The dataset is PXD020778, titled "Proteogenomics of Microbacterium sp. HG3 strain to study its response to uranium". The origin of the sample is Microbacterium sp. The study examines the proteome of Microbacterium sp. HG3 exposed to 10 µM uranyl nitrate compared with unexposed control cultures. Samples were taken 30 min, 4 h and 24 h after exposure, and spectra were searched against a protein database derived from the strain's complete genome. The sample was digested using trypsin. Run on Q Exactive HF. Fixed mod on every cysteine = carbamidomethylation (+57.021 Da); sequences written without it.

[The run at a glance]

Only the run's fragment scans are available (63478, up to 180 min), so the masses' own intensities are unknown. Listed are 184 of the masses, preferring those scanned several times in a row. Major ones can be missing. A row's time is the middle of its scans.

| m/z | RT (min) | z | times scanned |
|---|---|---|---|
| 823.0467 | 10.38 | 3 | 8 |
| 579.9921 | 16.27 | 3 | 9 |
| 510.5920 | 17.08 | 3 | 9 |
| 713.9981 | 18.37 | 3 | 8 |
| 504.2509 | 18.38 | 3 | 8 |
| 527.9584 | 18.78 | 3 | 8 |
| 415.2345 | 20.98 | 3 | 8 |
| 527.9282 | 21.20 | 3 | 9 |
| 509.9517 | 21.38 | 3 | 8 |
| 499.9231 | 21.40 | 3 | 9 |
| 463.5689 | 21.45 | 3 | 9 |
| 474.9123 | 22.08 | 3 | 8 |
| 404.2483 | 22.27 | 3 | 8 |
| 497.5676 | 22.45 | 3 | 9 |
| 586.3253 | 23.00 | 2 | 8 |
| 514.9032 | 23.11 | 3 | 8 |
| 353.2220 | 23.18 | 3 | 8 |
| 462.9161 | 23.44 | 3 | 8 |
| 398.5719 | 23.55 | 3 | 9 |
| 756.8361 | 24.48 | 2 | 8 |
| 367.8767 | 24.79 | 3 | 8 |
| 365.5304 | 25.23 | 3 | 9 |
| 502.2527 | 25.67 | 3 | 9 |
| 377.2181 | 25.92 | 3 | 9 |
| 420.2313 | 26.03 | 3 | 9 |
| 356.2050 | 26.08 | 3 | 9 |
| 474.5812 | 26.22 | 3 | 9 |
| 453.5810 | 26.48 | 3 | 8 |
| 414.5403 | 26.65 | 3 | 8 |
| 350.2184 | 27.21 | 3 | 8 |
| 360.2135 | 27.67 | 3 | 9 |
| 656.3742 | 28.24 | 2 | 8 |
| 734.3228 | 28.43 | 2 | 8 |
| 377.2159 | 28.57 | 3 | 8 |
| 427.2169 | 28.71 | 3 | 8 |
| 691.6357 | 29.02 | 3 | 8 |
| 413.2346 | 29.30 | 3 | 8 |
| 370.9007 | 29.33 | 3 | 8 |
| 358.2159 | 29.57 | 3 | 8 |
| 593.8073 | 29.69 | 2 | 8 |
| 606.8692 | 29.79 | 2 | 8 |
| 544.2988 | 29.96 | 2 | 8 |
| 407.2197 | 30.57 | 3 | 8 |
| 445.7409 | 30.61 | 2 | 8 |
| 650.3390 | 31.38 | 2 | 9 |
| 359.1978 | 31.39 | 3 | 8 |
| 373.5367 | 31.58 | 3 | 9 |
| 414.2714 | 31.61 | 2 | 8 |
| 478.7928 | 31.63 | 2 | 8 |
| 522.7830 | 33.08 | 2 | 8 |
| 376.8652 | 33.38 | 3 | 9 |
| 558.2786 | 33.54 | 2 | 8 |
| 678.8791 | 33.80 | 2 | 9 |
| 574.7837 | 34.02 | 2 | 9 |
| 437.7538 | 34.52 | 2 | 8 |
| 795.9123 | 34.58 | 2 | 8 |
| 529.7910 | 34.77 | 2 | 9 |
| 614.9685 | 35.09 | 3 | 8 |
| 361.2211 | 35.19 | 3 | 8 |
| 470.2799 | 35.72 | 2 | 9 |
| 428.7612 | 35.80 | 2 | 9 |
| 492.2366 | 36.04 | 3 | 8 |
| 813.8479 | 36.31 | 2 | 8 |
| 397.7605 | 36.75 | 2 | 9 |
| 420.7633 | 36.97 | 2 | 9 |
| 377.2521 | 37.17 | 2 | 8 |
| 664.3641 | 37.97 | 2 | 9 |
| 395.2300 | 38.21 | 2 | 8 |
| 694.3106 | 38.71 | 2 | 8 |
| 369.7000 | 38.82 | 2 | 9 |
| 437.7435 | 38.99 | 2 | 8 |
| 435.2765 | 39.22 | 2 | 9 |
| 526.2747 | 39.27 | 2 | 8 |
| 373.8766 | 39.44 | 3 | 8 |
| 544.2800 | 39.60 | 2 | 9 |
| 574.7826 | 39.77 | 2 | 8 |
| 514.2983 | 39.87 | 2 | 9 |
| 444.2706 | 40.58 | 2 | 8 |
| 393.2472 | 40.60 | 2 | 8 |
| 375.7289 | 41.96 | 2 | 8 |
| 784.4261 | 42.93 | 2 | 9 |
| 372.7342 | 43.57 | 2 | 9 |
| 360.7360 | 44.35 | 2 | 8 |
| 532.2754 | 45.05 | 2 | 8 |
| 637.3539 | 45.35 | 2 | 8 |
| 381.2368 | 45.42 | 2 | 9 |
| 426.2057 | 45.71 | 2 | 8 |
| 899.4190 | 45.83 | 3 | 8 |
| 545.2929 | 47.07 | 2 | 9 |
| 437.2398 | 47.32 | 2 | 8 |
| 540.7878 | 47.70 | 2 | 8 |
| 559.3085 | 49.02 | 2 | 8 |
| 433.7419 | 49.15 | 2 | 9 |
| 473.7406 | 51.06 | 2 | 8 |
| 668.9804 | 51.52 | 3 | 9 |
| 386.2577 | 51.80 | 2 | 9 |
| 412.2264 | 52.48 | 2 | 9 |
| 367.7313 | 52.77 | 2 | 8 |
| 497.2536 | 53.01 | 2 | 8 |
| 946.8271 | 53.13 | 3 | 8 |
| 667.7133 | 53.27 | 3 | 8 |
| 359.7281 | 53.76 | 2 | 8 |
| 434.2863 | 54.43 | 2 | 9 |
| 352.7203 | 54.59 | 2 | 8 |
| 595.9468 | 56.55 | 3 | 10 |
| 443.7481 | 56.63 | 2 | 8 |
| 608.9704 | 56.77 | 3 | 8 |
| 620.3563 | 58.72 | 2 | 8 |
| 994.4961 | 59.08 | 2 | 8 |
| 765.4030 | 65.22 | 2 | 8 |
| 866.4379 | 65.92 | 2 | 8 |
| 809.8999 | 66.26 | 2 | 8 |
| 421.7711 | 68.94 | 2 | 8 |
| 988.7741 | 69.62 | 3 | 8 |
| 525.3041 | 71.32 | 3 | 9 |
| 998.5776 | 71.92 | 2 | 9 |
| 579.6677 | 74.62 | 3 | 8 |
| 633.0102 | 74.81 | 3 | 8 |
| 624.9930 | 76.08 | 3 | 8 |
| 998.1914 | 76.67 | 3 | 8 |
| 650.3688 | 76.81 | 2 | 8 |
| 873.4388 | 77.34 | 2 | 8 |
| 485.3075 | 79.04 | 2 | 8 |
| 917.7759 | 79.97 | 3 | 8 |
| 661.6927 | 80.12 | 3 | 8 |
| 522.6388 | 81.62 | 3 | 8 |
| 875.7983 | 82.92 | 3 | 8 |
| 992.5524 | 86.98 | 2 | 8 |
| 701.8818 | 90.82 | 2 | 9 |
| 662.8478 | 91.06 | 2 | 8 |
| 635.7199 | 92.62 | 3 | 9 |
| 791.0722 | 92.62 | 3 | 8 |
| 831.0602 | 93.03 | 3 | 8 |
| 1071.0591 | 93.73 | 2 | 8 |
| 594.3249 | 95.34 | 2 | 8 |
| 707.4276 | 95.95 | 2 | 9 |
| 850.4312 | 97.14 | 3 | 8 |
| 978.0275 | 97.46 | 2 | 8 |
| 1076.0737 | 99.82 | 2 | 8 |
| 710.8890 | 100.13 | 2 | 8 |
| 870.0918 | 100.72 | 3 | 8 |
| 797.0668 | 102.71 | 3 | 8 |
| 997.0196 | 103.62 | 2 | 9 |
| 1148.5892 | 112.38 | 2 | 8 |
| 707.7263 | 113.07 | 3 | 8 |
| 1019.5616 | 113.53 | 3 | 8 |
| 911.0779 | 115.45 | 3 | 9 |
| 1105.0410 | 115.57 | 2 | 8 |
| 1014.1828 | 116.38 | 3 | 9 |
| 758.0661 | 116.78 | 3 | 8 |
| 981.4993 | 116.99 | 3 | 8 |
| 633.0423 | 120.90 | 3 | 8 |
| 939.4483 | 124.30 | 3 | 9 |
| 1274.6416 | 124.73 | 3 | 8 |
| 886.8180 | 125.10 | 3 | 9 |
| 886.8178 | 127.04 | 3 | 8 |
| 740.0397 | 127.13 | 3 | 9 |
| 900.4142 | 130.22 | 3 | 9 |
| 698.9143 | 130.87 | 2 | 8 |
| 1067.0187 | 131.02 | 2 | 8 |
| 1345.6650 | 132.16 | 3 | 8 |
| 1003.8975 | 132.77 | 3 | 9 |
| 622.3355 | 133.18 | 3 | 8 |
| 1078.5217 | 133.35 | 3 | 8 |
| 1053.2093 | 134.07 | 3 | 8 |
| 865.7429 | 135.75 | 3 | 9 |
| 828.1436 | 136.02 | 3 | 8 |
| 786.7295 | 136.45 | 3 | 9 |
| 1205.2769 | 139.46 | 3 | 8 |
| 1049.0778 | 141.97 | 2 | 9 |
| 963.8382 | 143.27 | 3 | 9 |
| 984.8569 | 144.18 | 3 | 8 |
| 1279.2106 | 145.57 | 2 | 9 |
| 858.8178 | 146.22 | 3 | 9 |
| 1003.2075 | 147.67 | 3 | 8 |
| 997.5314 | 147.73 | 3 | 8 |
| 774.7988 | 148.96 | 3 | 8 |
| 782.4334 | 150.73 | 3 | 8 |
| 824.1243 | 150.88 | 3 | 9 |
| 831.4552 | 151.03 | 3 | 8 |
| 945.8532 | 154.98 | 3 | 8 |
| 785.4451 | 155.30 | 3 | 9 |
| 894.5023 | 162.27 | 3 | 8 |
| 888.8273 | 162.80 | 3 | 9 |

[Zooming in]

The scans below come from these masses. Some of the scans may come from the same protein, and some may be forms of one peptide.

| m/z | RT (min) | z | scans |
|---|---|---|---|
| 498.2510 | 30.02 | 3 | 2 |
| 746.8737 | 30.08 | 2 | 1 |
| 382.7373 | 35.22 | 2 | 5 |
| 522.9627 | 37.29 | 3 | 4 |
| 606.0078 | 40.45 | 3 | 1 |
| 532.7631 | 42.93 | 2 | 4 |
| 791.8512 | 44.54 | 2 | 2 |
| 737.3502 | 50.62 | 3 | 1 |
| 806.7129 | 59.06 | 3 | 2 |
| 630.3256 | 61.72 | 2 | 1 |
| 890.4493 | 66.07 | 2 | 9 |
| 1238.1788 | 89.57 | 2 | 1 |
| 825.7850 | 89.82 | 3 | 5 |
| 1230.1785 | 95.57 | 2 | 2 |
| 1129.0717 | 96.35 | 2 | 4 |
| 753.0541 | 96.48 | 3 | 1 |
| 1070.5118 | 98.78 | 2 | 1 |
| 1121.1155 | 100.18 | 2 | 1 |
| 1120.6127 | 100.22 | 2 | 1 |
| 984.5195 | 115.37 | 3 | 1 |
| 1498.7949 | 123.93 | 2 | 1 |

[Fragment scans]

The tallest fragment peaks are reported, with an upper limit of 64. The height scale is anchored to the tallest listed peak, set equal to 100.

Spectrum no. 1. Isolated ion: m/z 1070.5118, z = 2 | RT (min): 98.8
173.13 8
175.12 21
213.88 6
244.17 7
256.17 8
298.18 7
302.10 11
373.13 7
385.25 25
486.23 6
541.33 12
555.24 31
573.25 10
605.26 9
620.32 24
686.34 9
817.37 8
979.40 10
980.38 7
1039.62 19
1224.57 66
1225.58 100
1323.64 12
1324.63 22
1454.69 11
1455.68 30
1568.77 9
Assignments: 620.32: y5+ | 1224.57: y11+ | 1323.64: y12+ | 1454.69: y13+ | 573.25: b6+ | 686.34: b7+ | 817.37: b8+ | 555.24: b6-H2O+ | 173.13: a2+ | 302.10: internal DEG | 605.26: internal PGYTAD
Candidate: SLDEGAIMVPGYTADGWMVK
Probability: 90%

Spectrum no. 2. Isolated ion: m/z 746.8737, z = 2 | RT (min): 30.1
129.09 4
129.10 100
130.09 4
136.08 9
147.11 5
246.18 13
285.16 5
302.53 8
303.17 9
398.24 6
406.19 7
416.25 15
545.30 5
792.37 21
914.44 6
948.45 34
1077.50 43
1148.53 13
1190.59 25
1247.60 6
Assignments: 406.19: y3+ | 792.37: y7+ | 948.45: y9+ | 1077.50: y10+ | 1190.59: y11+ | 303.17: b3+ | 416.25: b4+ | 545.30: b5+ | 285.16: b3-H2O+ | 398.24: b4-H2O+
Candidate: SSKIEGVSIADACR
Probability: 90%

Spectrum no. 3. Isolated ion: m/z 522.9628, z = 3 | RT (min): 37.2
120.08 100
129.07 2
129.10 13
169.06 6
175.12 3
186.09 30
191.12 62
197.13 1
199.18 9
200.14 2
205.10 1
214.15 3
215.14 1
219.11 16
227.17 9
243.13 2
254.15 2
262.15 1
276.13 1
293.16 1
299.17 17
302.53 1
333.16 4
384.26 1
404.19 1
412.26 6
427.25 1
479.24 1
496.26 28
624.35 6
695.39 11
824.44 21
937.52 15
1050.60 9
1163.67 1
Assignments: 175.12: y1+ | 262.15: y2+ | 496.26: y4+ | 624.35: y5+ | 695.39: y6+ | 824.44: y7+ | 937.52: y8+ | 1050.60: y9+ | 219.11: b2+ | 276.13: b3+ | 404.19: b4+ | 479.24: y4-NH3+ | 191.12: a2+ | 186.09: internal GQ | 199.18: internal IL-CO | 200.14: internal AK | 205.10: internal FG | 215.14: internal IE-CO | 227.17: internal IL | 243.13: internal IE | 299.17: internal GQI | 333.16: internal FGQ | 412.26: internal GQIL | 427.25: internal LIEA | 120.08: Imm-F
Candidate: AFGQILIEAKPHSR
Probability: 99%

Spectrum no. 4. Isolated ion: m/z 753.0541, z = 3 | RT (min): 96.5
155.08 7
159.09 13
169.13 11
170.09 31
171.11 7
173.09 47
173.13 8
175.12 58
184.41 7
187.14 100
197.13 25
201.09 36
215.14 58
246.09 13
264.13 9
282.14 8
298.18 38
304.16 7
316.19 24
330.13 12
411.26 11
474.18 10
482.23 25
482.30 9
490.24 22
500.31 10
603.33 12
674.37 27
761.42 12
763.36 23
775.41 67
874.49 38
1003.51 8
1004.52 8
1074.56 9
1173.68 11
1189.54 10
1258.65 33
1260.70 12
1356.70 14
Assignments: 175.12: y1+ | 304.16: y2+ | 490.24: y3+ | 603.33: y4+ | 674.37: y5+ | 775.41: y6+ | 874.49: y7+ | 1003.51: y8+ | 1074.56: y9+ | 1258.65: y11+ | 215.14: b2+ | 316.19: b3+ | 500.31: b5+ | 197.13: b2-H2O+ | 298.18: b3-H2O+ | 411.26: b4-H2O+ | 482.30: b5-H2O+ | 187.14: a2+ | 155.08: internal TA-H2O | 173.09: internal TA | 201.09: internal AE | 264.13: internal PPS-H2O | 282.14: internal PPS | 482.23: internal PPSAE | 159.09: Imm-W | 1004.52: y8+ isotope
Candidate: TLTLAADDTPPSAEVTALWER
Probability: 90%

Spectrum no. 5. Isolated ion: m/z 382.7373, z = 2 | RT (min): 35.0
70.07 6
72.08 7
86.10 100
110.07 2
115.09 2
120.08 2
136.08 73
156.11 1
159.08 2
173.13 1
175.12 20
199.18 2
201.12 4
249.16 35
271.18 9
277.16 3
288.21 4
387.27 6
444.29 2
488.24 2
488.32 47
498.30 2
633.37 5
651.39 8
Assignments: -
Candidate: not identified

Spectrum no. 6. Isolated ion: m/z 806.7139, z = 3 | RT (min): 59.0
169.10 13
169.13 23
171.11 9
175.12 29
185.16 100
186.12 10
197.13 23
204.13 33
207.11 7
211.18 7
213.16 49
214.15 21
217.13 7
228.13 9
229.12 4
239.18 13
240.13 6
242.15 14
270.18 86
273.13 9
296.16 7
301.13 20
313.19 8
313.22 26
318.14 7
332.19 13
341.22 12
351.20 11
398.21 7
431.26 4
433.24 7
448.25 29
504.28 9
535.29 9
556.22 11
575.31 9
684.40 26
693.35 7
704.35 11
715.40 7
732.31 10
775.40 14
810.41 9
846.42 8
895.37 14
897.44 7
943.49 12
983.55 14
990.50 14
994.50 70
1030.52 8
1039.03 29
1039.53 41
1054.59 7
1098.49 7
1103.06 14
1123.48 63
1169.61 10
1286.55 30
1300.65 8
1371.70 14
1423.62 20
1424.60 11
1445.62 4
Assignments: 175.12: y1+ | 1098.49: y10+ | 1445.62: y13+ | 171.11: b2+ | 398.21: b5-H2O+
Candidate: IGTGSPVFTIAEM[Oxidation]SGNHNGDLER
Probability: 60%

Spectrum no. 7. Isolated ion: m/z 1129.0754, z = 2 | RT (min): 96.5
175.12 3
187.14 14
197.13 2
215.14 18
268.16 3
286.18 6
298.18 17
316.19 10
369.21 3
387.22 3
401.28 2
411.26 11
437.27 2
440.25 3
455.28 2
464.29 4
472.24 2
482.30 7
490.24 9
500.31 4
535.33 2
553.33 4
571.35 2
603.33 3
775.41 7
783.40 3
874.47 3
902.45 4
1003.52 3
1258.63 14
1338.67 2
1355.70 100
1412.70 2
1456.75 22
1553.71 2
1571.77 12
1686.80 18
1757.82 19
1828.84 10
The same neutral mass as scan 4, in a different charge state and at about the same time. Shared peaks include that scan's b5+, y1+, y3+, y4+, y6+, y7+, y8+ and y11+.
Assignments: 175.12: y1+ | 490.24: y3+ | 603.33: y4+ | 775.41: y6+ | 874.47: y7+ | 1003.52: y8+ | 1258.63: y11+ | 1355.70: y12+ | 1456.75: y13+ | 1571.77: y14+ | 1686.80: y15+ | 1757.82: y16+ | 215.14: b2+ | 316.19: b3+ | 500.31: b5+ | 571.35: b6+ | 902.45: b9+ | 472.24: y3-H2O+ | 1338.67: y12-NH3+ | 197.13: b2-H2O+ | 298.18: b3-H2O+ | 411.26: b4-H2O+ | 482.30: b5-H2O+ | 553.33: b6-H2O+ | 783.40: b8-H2O+ | 187.14: a2+ | 268.16: internal TLA-H2O | 286.18: internal TLA
Candidate: TLTLAADDTPPSAEVTALWER
Probability: 99%

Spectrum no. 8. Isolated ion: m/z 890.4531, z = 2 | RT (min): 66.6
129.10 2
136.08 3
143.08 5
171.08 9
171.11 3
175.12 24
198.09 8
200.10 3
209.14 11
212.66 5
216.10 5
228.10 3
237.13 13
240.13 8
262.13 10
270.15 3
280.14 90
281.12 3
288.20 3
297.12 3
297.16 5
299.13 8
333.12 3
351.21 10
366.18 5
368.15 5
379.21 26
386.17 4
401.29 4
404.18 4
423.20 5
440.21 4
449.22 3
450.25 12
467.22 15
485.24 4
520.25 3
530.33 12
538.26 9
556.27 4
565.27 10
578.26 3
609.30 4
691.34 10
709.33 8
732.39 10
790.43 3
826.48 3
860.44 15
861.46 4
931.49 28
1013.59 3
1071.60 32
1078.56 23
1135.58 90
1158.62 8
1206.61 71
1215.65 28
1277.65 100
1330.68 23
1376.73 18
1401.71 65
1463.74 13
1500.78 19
Assignments: 175.12: y1+ | 288.20: y2+ | 401.29: y3+ | 530.33: y4+ | 732.39: y6+ | 860.44: y7+ | 931.49: y8+ | 1078.56: y9+ | 1135.58: y10+ | 1206.61: y11+ | 1277.65: y12+ | 1376.73: y13+ | 1463.74: y14+ | 216.10: b3+ | 404.18: b5+ | 198.09: b3-H2O+ | 299.13: b4-H2O+ | 386.17: b5-H2O+ | 485.24: b6-H2O+ | 556.27: b7-H2O+ | 143.08: internal AA | 171.11: internal VA | 200.10: internal AQ
Candidate: AGSTSVAAGFAQSDELIR
Probability: 90%

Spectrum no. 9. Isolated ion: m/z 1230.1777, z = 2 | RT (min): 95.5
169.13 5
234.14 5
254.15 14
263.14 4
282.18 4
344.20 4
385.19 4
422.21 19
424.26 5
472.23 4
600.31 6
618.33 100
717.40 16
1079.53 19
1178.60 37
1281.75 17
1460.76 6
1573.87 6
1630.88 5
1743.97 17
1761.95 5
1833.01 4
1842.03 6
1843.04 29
Assignments: 234.14: y2+ | 422.21: y4+ | 618.33: y6+ | 717.40: y7+ | 1281.75: y13+ | 1079.53: b10+ | 1178.60: b11+ | 1842.03: b18+ | 600.31: y6-H2O+ | 254.15: b3-H2O+ | 424.26: b5-H2O+ | 282.18: internal PLA | 385.19: internal PVGM
Candidate: VATVAWANHEVPLALGIVPVGMSK
Probability: 90%

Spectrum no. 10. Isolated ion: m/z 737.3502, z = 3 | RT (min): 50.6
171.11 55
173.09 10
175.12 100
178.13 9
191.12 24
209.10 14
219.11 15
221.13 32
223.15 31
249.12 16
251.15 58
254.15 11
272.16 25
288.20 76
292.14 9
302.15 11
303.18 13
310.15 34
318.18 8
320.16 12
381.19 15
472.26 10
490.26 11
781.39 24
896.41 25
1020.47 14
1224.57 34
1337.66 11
Assignments: 175.12: y1+ | 303.18: y3+ | 896.41: y16++ | 1020.47: y18++ | 171.11: b2+ | 272.16: b3+ | 490.26: b5+ | 254.15: b3-H2O+ | 302.15: internal ATF-H2O | 318.18: internal FAV | 320.16: internal ATF
Candidate: VATFAVCPECDGTRLTEGAR
Probability: 90%

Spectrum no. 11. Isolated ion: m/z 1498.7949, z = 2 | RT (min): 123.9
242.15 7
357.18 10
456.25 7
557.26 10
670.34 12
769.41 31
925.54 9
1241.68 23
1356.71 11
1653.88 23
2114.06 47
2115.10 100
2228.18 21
Assignments: 925.54: y8+ | 1241.68: y11+ | 1356.71: y12+ | 1653.88: y15+ | 2114.06: y19+ | 557.26: b6+ | 670.34: b7+ | 769.41: b8+ | 242.15: internal QL | 357.18: internal LDGA
Candidate: AELDGALVIPFSEPTVDSQTPGIEQLLR at M+1
Probability: 90%

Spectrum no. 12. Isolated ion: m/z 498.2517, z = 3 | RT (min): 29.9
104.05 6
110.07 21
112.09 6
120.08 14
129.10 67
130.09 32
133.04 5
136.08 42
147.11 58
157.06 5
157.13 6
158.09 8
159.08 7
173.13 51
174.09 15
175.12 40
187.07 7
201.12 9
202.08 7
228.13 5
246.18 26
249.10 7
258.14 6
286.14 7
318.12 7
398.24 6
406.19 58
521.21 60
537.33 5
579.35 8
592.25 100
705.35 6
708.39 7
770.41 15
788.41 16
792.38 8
Assignments: 175.12: y1+ | 406.19: y3+ | 521.21: y4+ | 592.25: y5+ | 705.35: y6+ | 792.38: y7+ | 788.41: b8+ | 158.09: y1-NH3+ | 318.12: y2-NH3+ | 157.06: b2-H2O+ | 286.14: b3-NH3+ | 398.24: b4-H2O+ | 770.41: b8-H2O+ | 159.08: internal EG-CO | 173.13: internal SI-CO | 187.07: internal EG | 201.12: internal SI | 112.09: Imm-R-NH3 | 133.04: Imm-C(cam)
Candidate: SSKIEGVSIADACR
Probability: 90%

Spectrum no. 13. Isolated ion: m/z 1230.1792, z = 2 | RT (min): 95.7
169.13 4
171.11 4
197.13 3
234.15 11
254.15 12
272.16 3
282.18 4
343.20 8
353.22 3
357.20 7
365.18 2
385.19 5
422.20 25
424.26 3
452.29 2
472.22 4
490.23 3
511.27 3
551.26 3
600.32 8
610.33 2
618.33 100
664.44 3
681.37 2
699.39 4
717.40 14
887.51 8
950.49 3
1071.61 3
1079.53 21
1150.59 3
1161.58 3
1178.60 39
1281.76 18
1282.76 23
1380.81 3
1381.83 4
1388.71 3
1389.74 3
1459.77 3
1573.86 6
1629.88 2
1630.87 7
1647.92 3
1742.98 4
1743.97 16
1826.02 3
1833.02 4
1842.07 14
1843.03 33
The same precursor as scan 9 and at about the same time. Shared peaks include that scan's b10+, b11+, y2+, y4+, y6+, y7+ and y13+.
Assignments: 234.15: y2+ | 365.18: y3+ | 422.20: y4+ | 618.33: y6+ | 717.40: y7+ | 887.51: y9+ | 1071.61: y11+ | 1281.76: y13+ | 1380.81: y14+ | 171.11: b2+ | 272.16: b3+ | 699.39: b7+ | 950.49: b9+ | 1079.53: b10+ | 1178.60: b11+ | 1388.71: b13+ | 1459.77: b14+ | 1629.88: b16+ | 1742.98: b17+ | 600.32: y6-H2O+ | 1743.97: y17-NH3+ | 254.15: b3-H2O+ | 353.22: b4-H2O+ | 424.26: b5-H2O+ | 610.33: b6-H2O+ | 681.37: b7-H2O+ | 1161.58: b11-NH3+ | 169.13: internal VP-CO | 197.13: internal VP | 282.18: internal PLA | 343.20: internal ATVA | 452.29: internal PLALG | 472.22: internal PVGMS
Candidate: VATVAWANHEVPLALGIVPVGMSK
Probability: 99%

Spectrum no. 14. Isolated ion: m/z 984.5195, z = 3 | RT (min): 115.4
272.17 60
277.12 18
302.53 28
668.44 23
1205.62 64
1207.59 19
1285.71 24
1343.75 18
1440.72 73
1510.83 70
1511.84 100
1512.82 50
Assignments: 272.17: y2+ | 668.44: y6+ | 1285.71: y11+ | 1510.83: y14+ | 1205.62: b11+ | 277.12: internal EF | 1511.84: y14+ isotope
Candidate: RLTISATEFADYAPAGPDEYLGLLLPR at M+2
Probability: 60%

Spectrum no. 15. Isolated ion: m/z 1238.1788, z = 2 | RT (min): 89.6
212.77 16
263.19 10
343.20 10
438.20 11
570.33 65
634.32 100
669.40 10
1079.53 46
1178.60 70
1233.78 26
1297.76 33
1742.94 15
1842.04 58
Against scan 13, this peptide measures about 16.00 Da heavier. Shared peaks include that scan's b10+ and b11+. Shifted by that mass: that scan's y4+ to 438.20, y6+ to 634.32, y13+ to 1297.76.
Assignments: 438.20: y4+ | 634.32: y6+ | 1297.76: y13+ | 1079.53: b10+ | 1178.60: b11+ | 1742.94: b17+ | 1842.04: b18+ | 570.33: y6-CH4SO+ | 669.40: y7-CH4SO+ | 343.20: internal ATVA
Candidate: VATVAWANHEVPLALGIVPVGM[Oxidation]SK
Probability: 60%

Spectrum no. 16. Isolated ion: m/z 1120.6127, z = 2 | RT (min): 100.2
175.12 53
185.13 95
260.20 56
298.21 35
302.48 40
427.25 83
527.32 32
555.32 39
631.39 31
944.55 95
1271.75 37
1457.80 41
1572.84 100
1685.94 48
Assignments: 260.20: y2+ | 631.39: y6+ | 944.55: y9+ | 1271.75: y12+ | 1457.80: y14+ | 1572.84: y15+ | 1685.94: y16+ | 185.13: b2+ | 298.21: b3+ | 427.25: b4+ | 555.32: b5+
Candidate: ALIEQLDADAQKALEANSVLK
Probability: 99%

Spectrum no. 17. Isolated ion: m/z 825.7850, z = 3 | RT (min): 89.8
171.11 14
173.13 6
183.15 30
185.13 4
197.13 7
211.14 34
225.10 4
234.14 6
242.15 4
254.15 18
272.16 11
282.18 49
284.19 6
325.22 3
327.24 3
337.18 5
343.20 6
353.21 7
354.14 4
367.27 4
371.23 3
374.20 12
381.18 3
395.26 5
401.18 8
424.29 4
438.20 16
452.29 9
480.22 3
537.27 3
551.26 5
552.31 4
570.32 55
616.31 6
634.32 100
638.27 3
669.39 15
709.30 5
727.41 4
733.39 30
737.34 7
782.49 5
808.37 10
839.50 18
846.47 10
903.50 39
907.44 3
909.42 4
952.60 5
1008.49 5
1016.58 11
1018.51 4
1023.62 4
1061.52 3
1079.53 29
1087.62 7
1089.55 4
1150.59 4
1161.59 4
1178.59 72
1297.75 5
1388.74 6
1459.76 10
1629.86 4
Against scan 13, this peptide measures about 15.99 Da heavier. The peaks in common include that scan's b2+, b3+, b10+, b11+, b13+, b14+, b16+ and y2+. Shifted by that mass: scan 13's y3+ to 381.18, y4+ to 438.20, y6+ to 634.32, y7+ to 733.39, y9+ to 903.50.
Assignments: 234.14: y2+ | 381.18: y3+ | 438.20: y4+ | 537.27: y5+ | 634.32: y6+ | 733.39: y7+ | 846.47: y8+ | 903.50: y9+ | 1016.58: y10+ | 1087.62: y11+ | 1297.75: y13+ | 171.11: b2+ | 272.16: b3+ | 371.23: b4+ | 1079.53: b10+ | 1178.59: b11+ | 1388.74: b13+ | 1459.76: b14+ | 1629.86: b16+ | 374.20: y4-CH4SO+ | 570.32: y6-CH4SO+ | 616.31: y6-H2O+ | 669.39: y7-CH4SO+ | 839.50: y9-CH4SO+ | 1023.62: y11-CH4SO+ | 254.15: b3-H2O+ | 353.21: b4-H2O+ | 1061.52: b10-H2O+ | 1150.59: a11+ | 183.15: internal PL-CO | 185.13: internal LA | 197.13: internal VP | 211.14: internal PL | 242.15: internal ALG | 282.18: internal PLA | 284.19: internal LGI | 343.20: internal ATVA | 395.26: internal PLAL | 401.18: internal PVGM[Oxidation] | 452.29: internal PLALG | 480.22: internal NHEV
Candidate: VATVAWANHEVPLALGIVPVGM[Oxidation]SK
Probability: 99%

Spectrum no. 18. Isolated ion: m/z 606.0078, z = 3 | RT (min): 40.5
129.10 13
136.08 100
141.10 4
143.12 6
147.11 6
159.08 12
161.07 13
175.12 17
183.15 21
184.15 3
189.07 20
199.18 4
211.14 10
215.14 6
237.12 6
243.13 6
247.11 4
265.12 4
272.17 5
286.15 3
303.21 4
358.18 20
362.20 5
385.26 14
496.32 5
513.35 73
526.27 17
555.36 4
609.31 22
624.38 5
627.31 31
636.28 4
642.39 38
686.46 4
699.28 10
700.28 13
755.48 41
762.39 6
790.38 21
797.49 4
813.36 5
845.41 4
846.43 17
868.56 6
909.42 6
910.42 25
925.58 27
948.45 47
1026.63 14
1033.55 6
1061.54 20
Assignments: 147.11: y1+ | 303.21: y2+ | 513.35: y4+ | 642.39: y5+ | 755.48: y6+ | 868.56: y7+ | 925.58: y8+ | 1026.63: y9+ | 358.18: b3+ | 526.27: b5+ | 627.31: b6+ | 790.38: b7+ | 948.45: b9+ | 1061.54: b10+ | 129.10: y1-H2O+ | 496.32: y4-NH3+ | 624.38: y5-H2O+ | 609.31: b6-H2O+ | 762.39: a7+ | 1033.55: a10+ | 159.08: internal TG | 183.15: internal PI-CO | 211.14: internal PI | 215.14: internal LE-CO | 237.12: internal TY-CO | 243.13: internal LE | 247.11: internal TY-H2O | 265.12: internal TY | 136.08: Imm-Y | 184.15: internal PI-CO isotope
Candidate: RSNPATYTGLLEPIRK
Probability: 99%

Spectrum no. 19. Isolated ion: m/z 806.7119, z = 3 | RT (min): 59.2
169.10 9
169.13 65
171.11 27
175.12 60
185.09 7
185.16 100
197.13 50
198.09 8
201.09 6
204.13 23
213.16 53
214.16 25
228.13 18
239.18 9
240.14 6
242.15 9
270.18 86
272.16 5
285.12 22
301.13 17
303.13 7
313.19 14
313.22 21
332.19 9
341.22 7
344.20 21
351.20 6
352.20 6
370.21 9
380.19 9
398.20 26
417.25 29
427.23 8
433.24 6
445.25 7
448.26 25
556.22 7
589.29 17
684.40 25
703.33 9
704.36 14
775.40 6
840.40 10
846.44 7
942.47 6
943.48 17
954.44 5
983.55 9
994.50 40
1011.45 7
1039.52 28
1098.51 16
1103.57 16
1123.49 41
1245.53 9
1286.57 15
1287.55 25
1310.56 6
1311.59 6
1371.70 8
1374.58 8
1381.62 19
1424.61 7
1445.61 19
Assignments: 175.12: y1+ | 417.25: y3+ | 589.29: y5+ | 703.33: y6+ | 840.40: y7+ | 954.44: y8+ | 1011.45: y9+ | 1098.51: y10+ | 1245.53: y11+ | 1374.58: y12+ | 1445.61: y13+ | 171.11: b2+ | 272.16: b3+ | 1381.62: y13-CH4SO+ | 398.20: b5-H2O+ | 303.13: internal GTGS | 344.20: internal PVF | 445.25: internal PVFT
Candidate: IGTGSPVFTIAEM[Oxidation]SGNHNGDLER
Probability: 90%

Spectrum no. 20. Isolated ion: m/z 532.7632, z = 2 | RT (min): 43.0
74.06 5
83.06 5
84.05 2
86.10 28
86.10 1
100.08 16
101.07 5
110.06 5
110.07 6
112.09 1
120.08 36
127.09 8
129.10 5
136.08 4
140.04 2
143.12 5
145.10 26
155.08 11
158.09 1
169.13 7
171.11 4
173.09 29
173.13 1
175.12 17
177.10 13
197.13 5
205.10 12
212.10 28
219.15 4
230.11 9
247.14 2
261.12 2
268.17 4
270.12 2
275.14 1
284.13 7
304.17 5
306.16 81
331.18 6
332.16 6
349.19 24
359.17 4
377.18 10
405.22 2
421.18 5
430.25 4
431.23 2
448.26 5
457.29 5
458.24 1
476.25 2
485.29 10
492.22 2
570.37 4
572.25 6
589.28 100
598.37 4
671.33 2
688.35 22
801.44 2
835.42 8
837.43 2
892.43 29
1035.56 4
Assignments: 175.12: y1+ | 306.16: y2+ | 421.18: y3+ | 492.22: y4+ | 589.28: y5+ | 688.35: y6+ | 835.42: y7+ | 892.43: y8+ | 173.09: b2+ | 230.11: b3+ | 377.18: b4+ | 476.25: b5+ | 158.09: y1-NH3+ | 572.25: y5-NH3+ | 155.08: b2-H2O+ | 212.10: b3-H2O+ | 359.17: b4-H2O+ | 458.24: b5-H2O+ | 145.10: a2+ | 349.19: a4+ | 448.26: a5+ | 169.13: internal VP-CO | 177.10: internal GF-CO | 197.13: internal VP | 205.10: internal GF | 219.15: internal FV-CO | 247.14: internal FV | 268.17: internal VPA | 284.13: internal PAD | 304.17: internal GFV | 405.22: internal TGFV | 74.06: Imm-T | 112.09: Imm-R-NH3 | 120.08: Imm-F
Candidate: ATGFVPADMR
Probability: 99%

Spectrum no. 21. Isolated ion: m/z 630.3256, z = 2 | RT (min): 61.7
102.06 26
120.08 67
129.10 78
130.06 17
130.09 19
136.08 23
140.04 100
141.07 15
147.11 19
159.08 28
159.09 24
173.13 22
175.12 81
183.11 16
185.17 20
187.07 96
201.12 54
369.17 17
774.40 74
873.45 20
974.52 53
Assignments: 175.12: y1+ | 774.40: y6+ | 873.45: y7+ | 974.52: y8+ | 187.07: b2+ | 369.17: b4-H2O+ | 159.08: a2+ | 173.13: internal VT-CO | 183.11: internal VT-H2O | 201.12: internal VT | 102.06: Imm-E
Candidate: GEVTVEELVER
Probability: 99%

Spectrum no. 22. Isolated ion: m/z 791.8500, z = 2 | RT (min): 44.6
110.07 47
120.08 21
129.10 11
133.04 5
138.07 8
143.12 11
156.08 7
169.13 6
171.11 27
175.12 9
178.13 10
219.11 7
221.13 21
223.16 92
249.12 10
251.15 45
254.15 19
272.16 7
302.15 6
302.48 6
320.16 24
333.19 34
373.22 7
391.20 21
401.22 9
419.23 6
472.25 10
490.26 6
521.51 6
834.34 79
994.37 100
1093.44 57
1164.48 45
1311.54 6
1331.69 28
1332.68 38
Against scan 10, this peptide measures about 627.34 Da lighter. The peaks in common include that scan's b2+, b3+, b5+ and y1+.
Assignments: 175.12: y1+ | 333.19: y3+ | 834.34: y7+ | 994.37: y8+ | 1093.44: y9+ | 1164.48: y10+ | 1311.54: y11+ | 171.11: b2+ | 272.16: b3+ | 419.23: b4+ | 490.26: b5+ | 254.15: b3-H2O+ | 401.22: b4-H2O+ | 472.25: b5-H2O+ | 143.12: a2+ | 219.11: internal FA | 221.13: internal TF-CO | 249.12: internal TF | 302.15: internal ATF-H2O | 320.16: internal ATF | 391.20: internal ATFA | 120.08: Imm-F | 133.04: Imm-C(cam)
Candidate: VATFAVCPECDGTR
Probability: 99%

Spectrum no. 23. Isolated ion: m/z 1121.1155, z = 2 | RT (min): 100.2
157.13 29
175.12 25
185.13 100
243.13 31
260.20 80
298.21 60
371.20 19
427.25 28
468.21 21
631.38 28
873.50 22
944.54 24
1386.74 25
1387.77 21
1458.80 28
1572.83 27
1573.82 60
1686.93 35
Assignments: 260.20: y2+ | 631.38: y6+ | 873.50: y8+ | 944.54: y9+ | 1386.74: y13+ | 1572.83: y15+ | 185.13: b2+ | 298.21: b3+ | 427.25: b4+ | 157.13: a2+ | 243.13: internal IE
Candidate: ALIEQLDADAQKALEANSVLK at M+1
Probability: 90%

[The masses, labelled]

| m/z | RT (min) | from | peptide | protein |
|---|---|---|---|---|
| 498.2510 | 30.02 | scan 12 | SSKIEGVSIADACR | Excinuclease ABC subunit UvrA (A0ACD4BBH0) |
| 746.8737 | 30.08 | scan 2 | SSKIEGVSIADACR | Excinuclease ABC subunit UvrA (A0ACD4BBH0) |
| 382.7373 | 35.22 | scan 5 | unlabelled | - |
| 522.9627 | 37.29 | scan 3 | AFGQILIEAKPHSR | - |
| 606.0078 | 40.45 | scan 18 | RSNPATYTGLLEPIRK | Excinuclease ABC subunit UvrA (A0ACD4BBH0) |
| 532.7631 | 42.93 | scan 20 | ATGFVPADMR | - |
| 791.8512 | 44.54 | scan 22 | VATFAVCPECDGTR | Excinuclease ABC subunit UvrA (A0ACD4BBH0) |
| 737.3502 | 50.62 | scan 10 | VATFAVCPECDGTRLTEGAR | Excinuclease ABC subunit UvrA (A0ACD4BBH0) |
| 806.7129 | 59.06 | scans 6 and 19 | IGTGSPVFTIAEM[Oxidation]SGNHNGDLER | - |
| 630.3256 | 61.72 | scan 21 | GEVTVEELVER | - |
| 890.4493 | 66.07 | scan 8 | AGSTSVAAGFAQSDELIR | DNA starvation/stationary phase protection protein (A0ACD4B1F5) |
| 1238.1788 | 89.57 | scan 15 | VATVAWANHEVPLALGIVPVGM[Oxidation]SK (uncertain) | Iron-siderophore ABC transporter substrate-binding protein (A0AAJ6APB2), if the peptide is right |
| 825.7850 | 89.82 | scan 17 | VATVAWANHEVPLALGIVPVGM[Oxidation]SK | Iron-siderophore ABC transporter substrate-binding protein (A0AAJ6APB2) |
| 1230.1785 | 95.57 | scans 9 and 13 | VATVAWANHEVPLALGIVPVGMSK | Iron-siderophore ABC transporter substrate-binding protein (A0AAJ6APB2) |
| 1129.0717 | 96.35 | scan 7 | TLTLAADDTPPSAEVTALWER | - |
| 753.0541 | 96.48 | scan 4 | TLTLAADDTPPSAEVTALWER | - |
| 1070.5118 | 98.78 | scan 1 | SLDEGAIMVPGYTADGWMVK | Excinuclease ABC subunit UvrA (A0ACD4BBH0) |
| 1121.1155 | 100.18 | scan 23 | ALIEQLDADAQKALEANSVLK at M+1 | Iron-siderophore ABC transporter substrate-binding protein (A0AAJ6APB2) |
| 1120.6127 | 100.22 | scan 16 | ALIEQLDADAQKALEANSVLK | Iron-siderophore ABC transporter substrate-binding protein (A0AAJ6APB2) |
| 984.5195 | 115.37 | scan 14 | RLTISATEFADYAPAGPDEYLGLLLPR at M+2 (uncertain) | - |
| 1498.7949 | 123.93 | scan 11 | AELDGALVIPFSEPTVDSQTPGIEQLLR at M+1 | - |

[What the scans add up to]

- Scans 1, 2, 10, 12, 18 and 22: 5 peptides of Excinuclease ABC subunit UvrA (NMQ05_09100, A0ACD4BBH0, Microbacterium maritypicum). These scans cover residues 192-211, 283-316 and 546-561 of its 785 residues.
- Scans 9, 13, 16, 17 and 23: 2 peptides of Iron-siderophore ABC transporter substrate-binding protein (PWF71_01890, A0AAJ6APB2, Microbacterium maritypicum). These scans cover residues 63-86 and 187-207 of its 341 residues. Scan 15 may belong here too.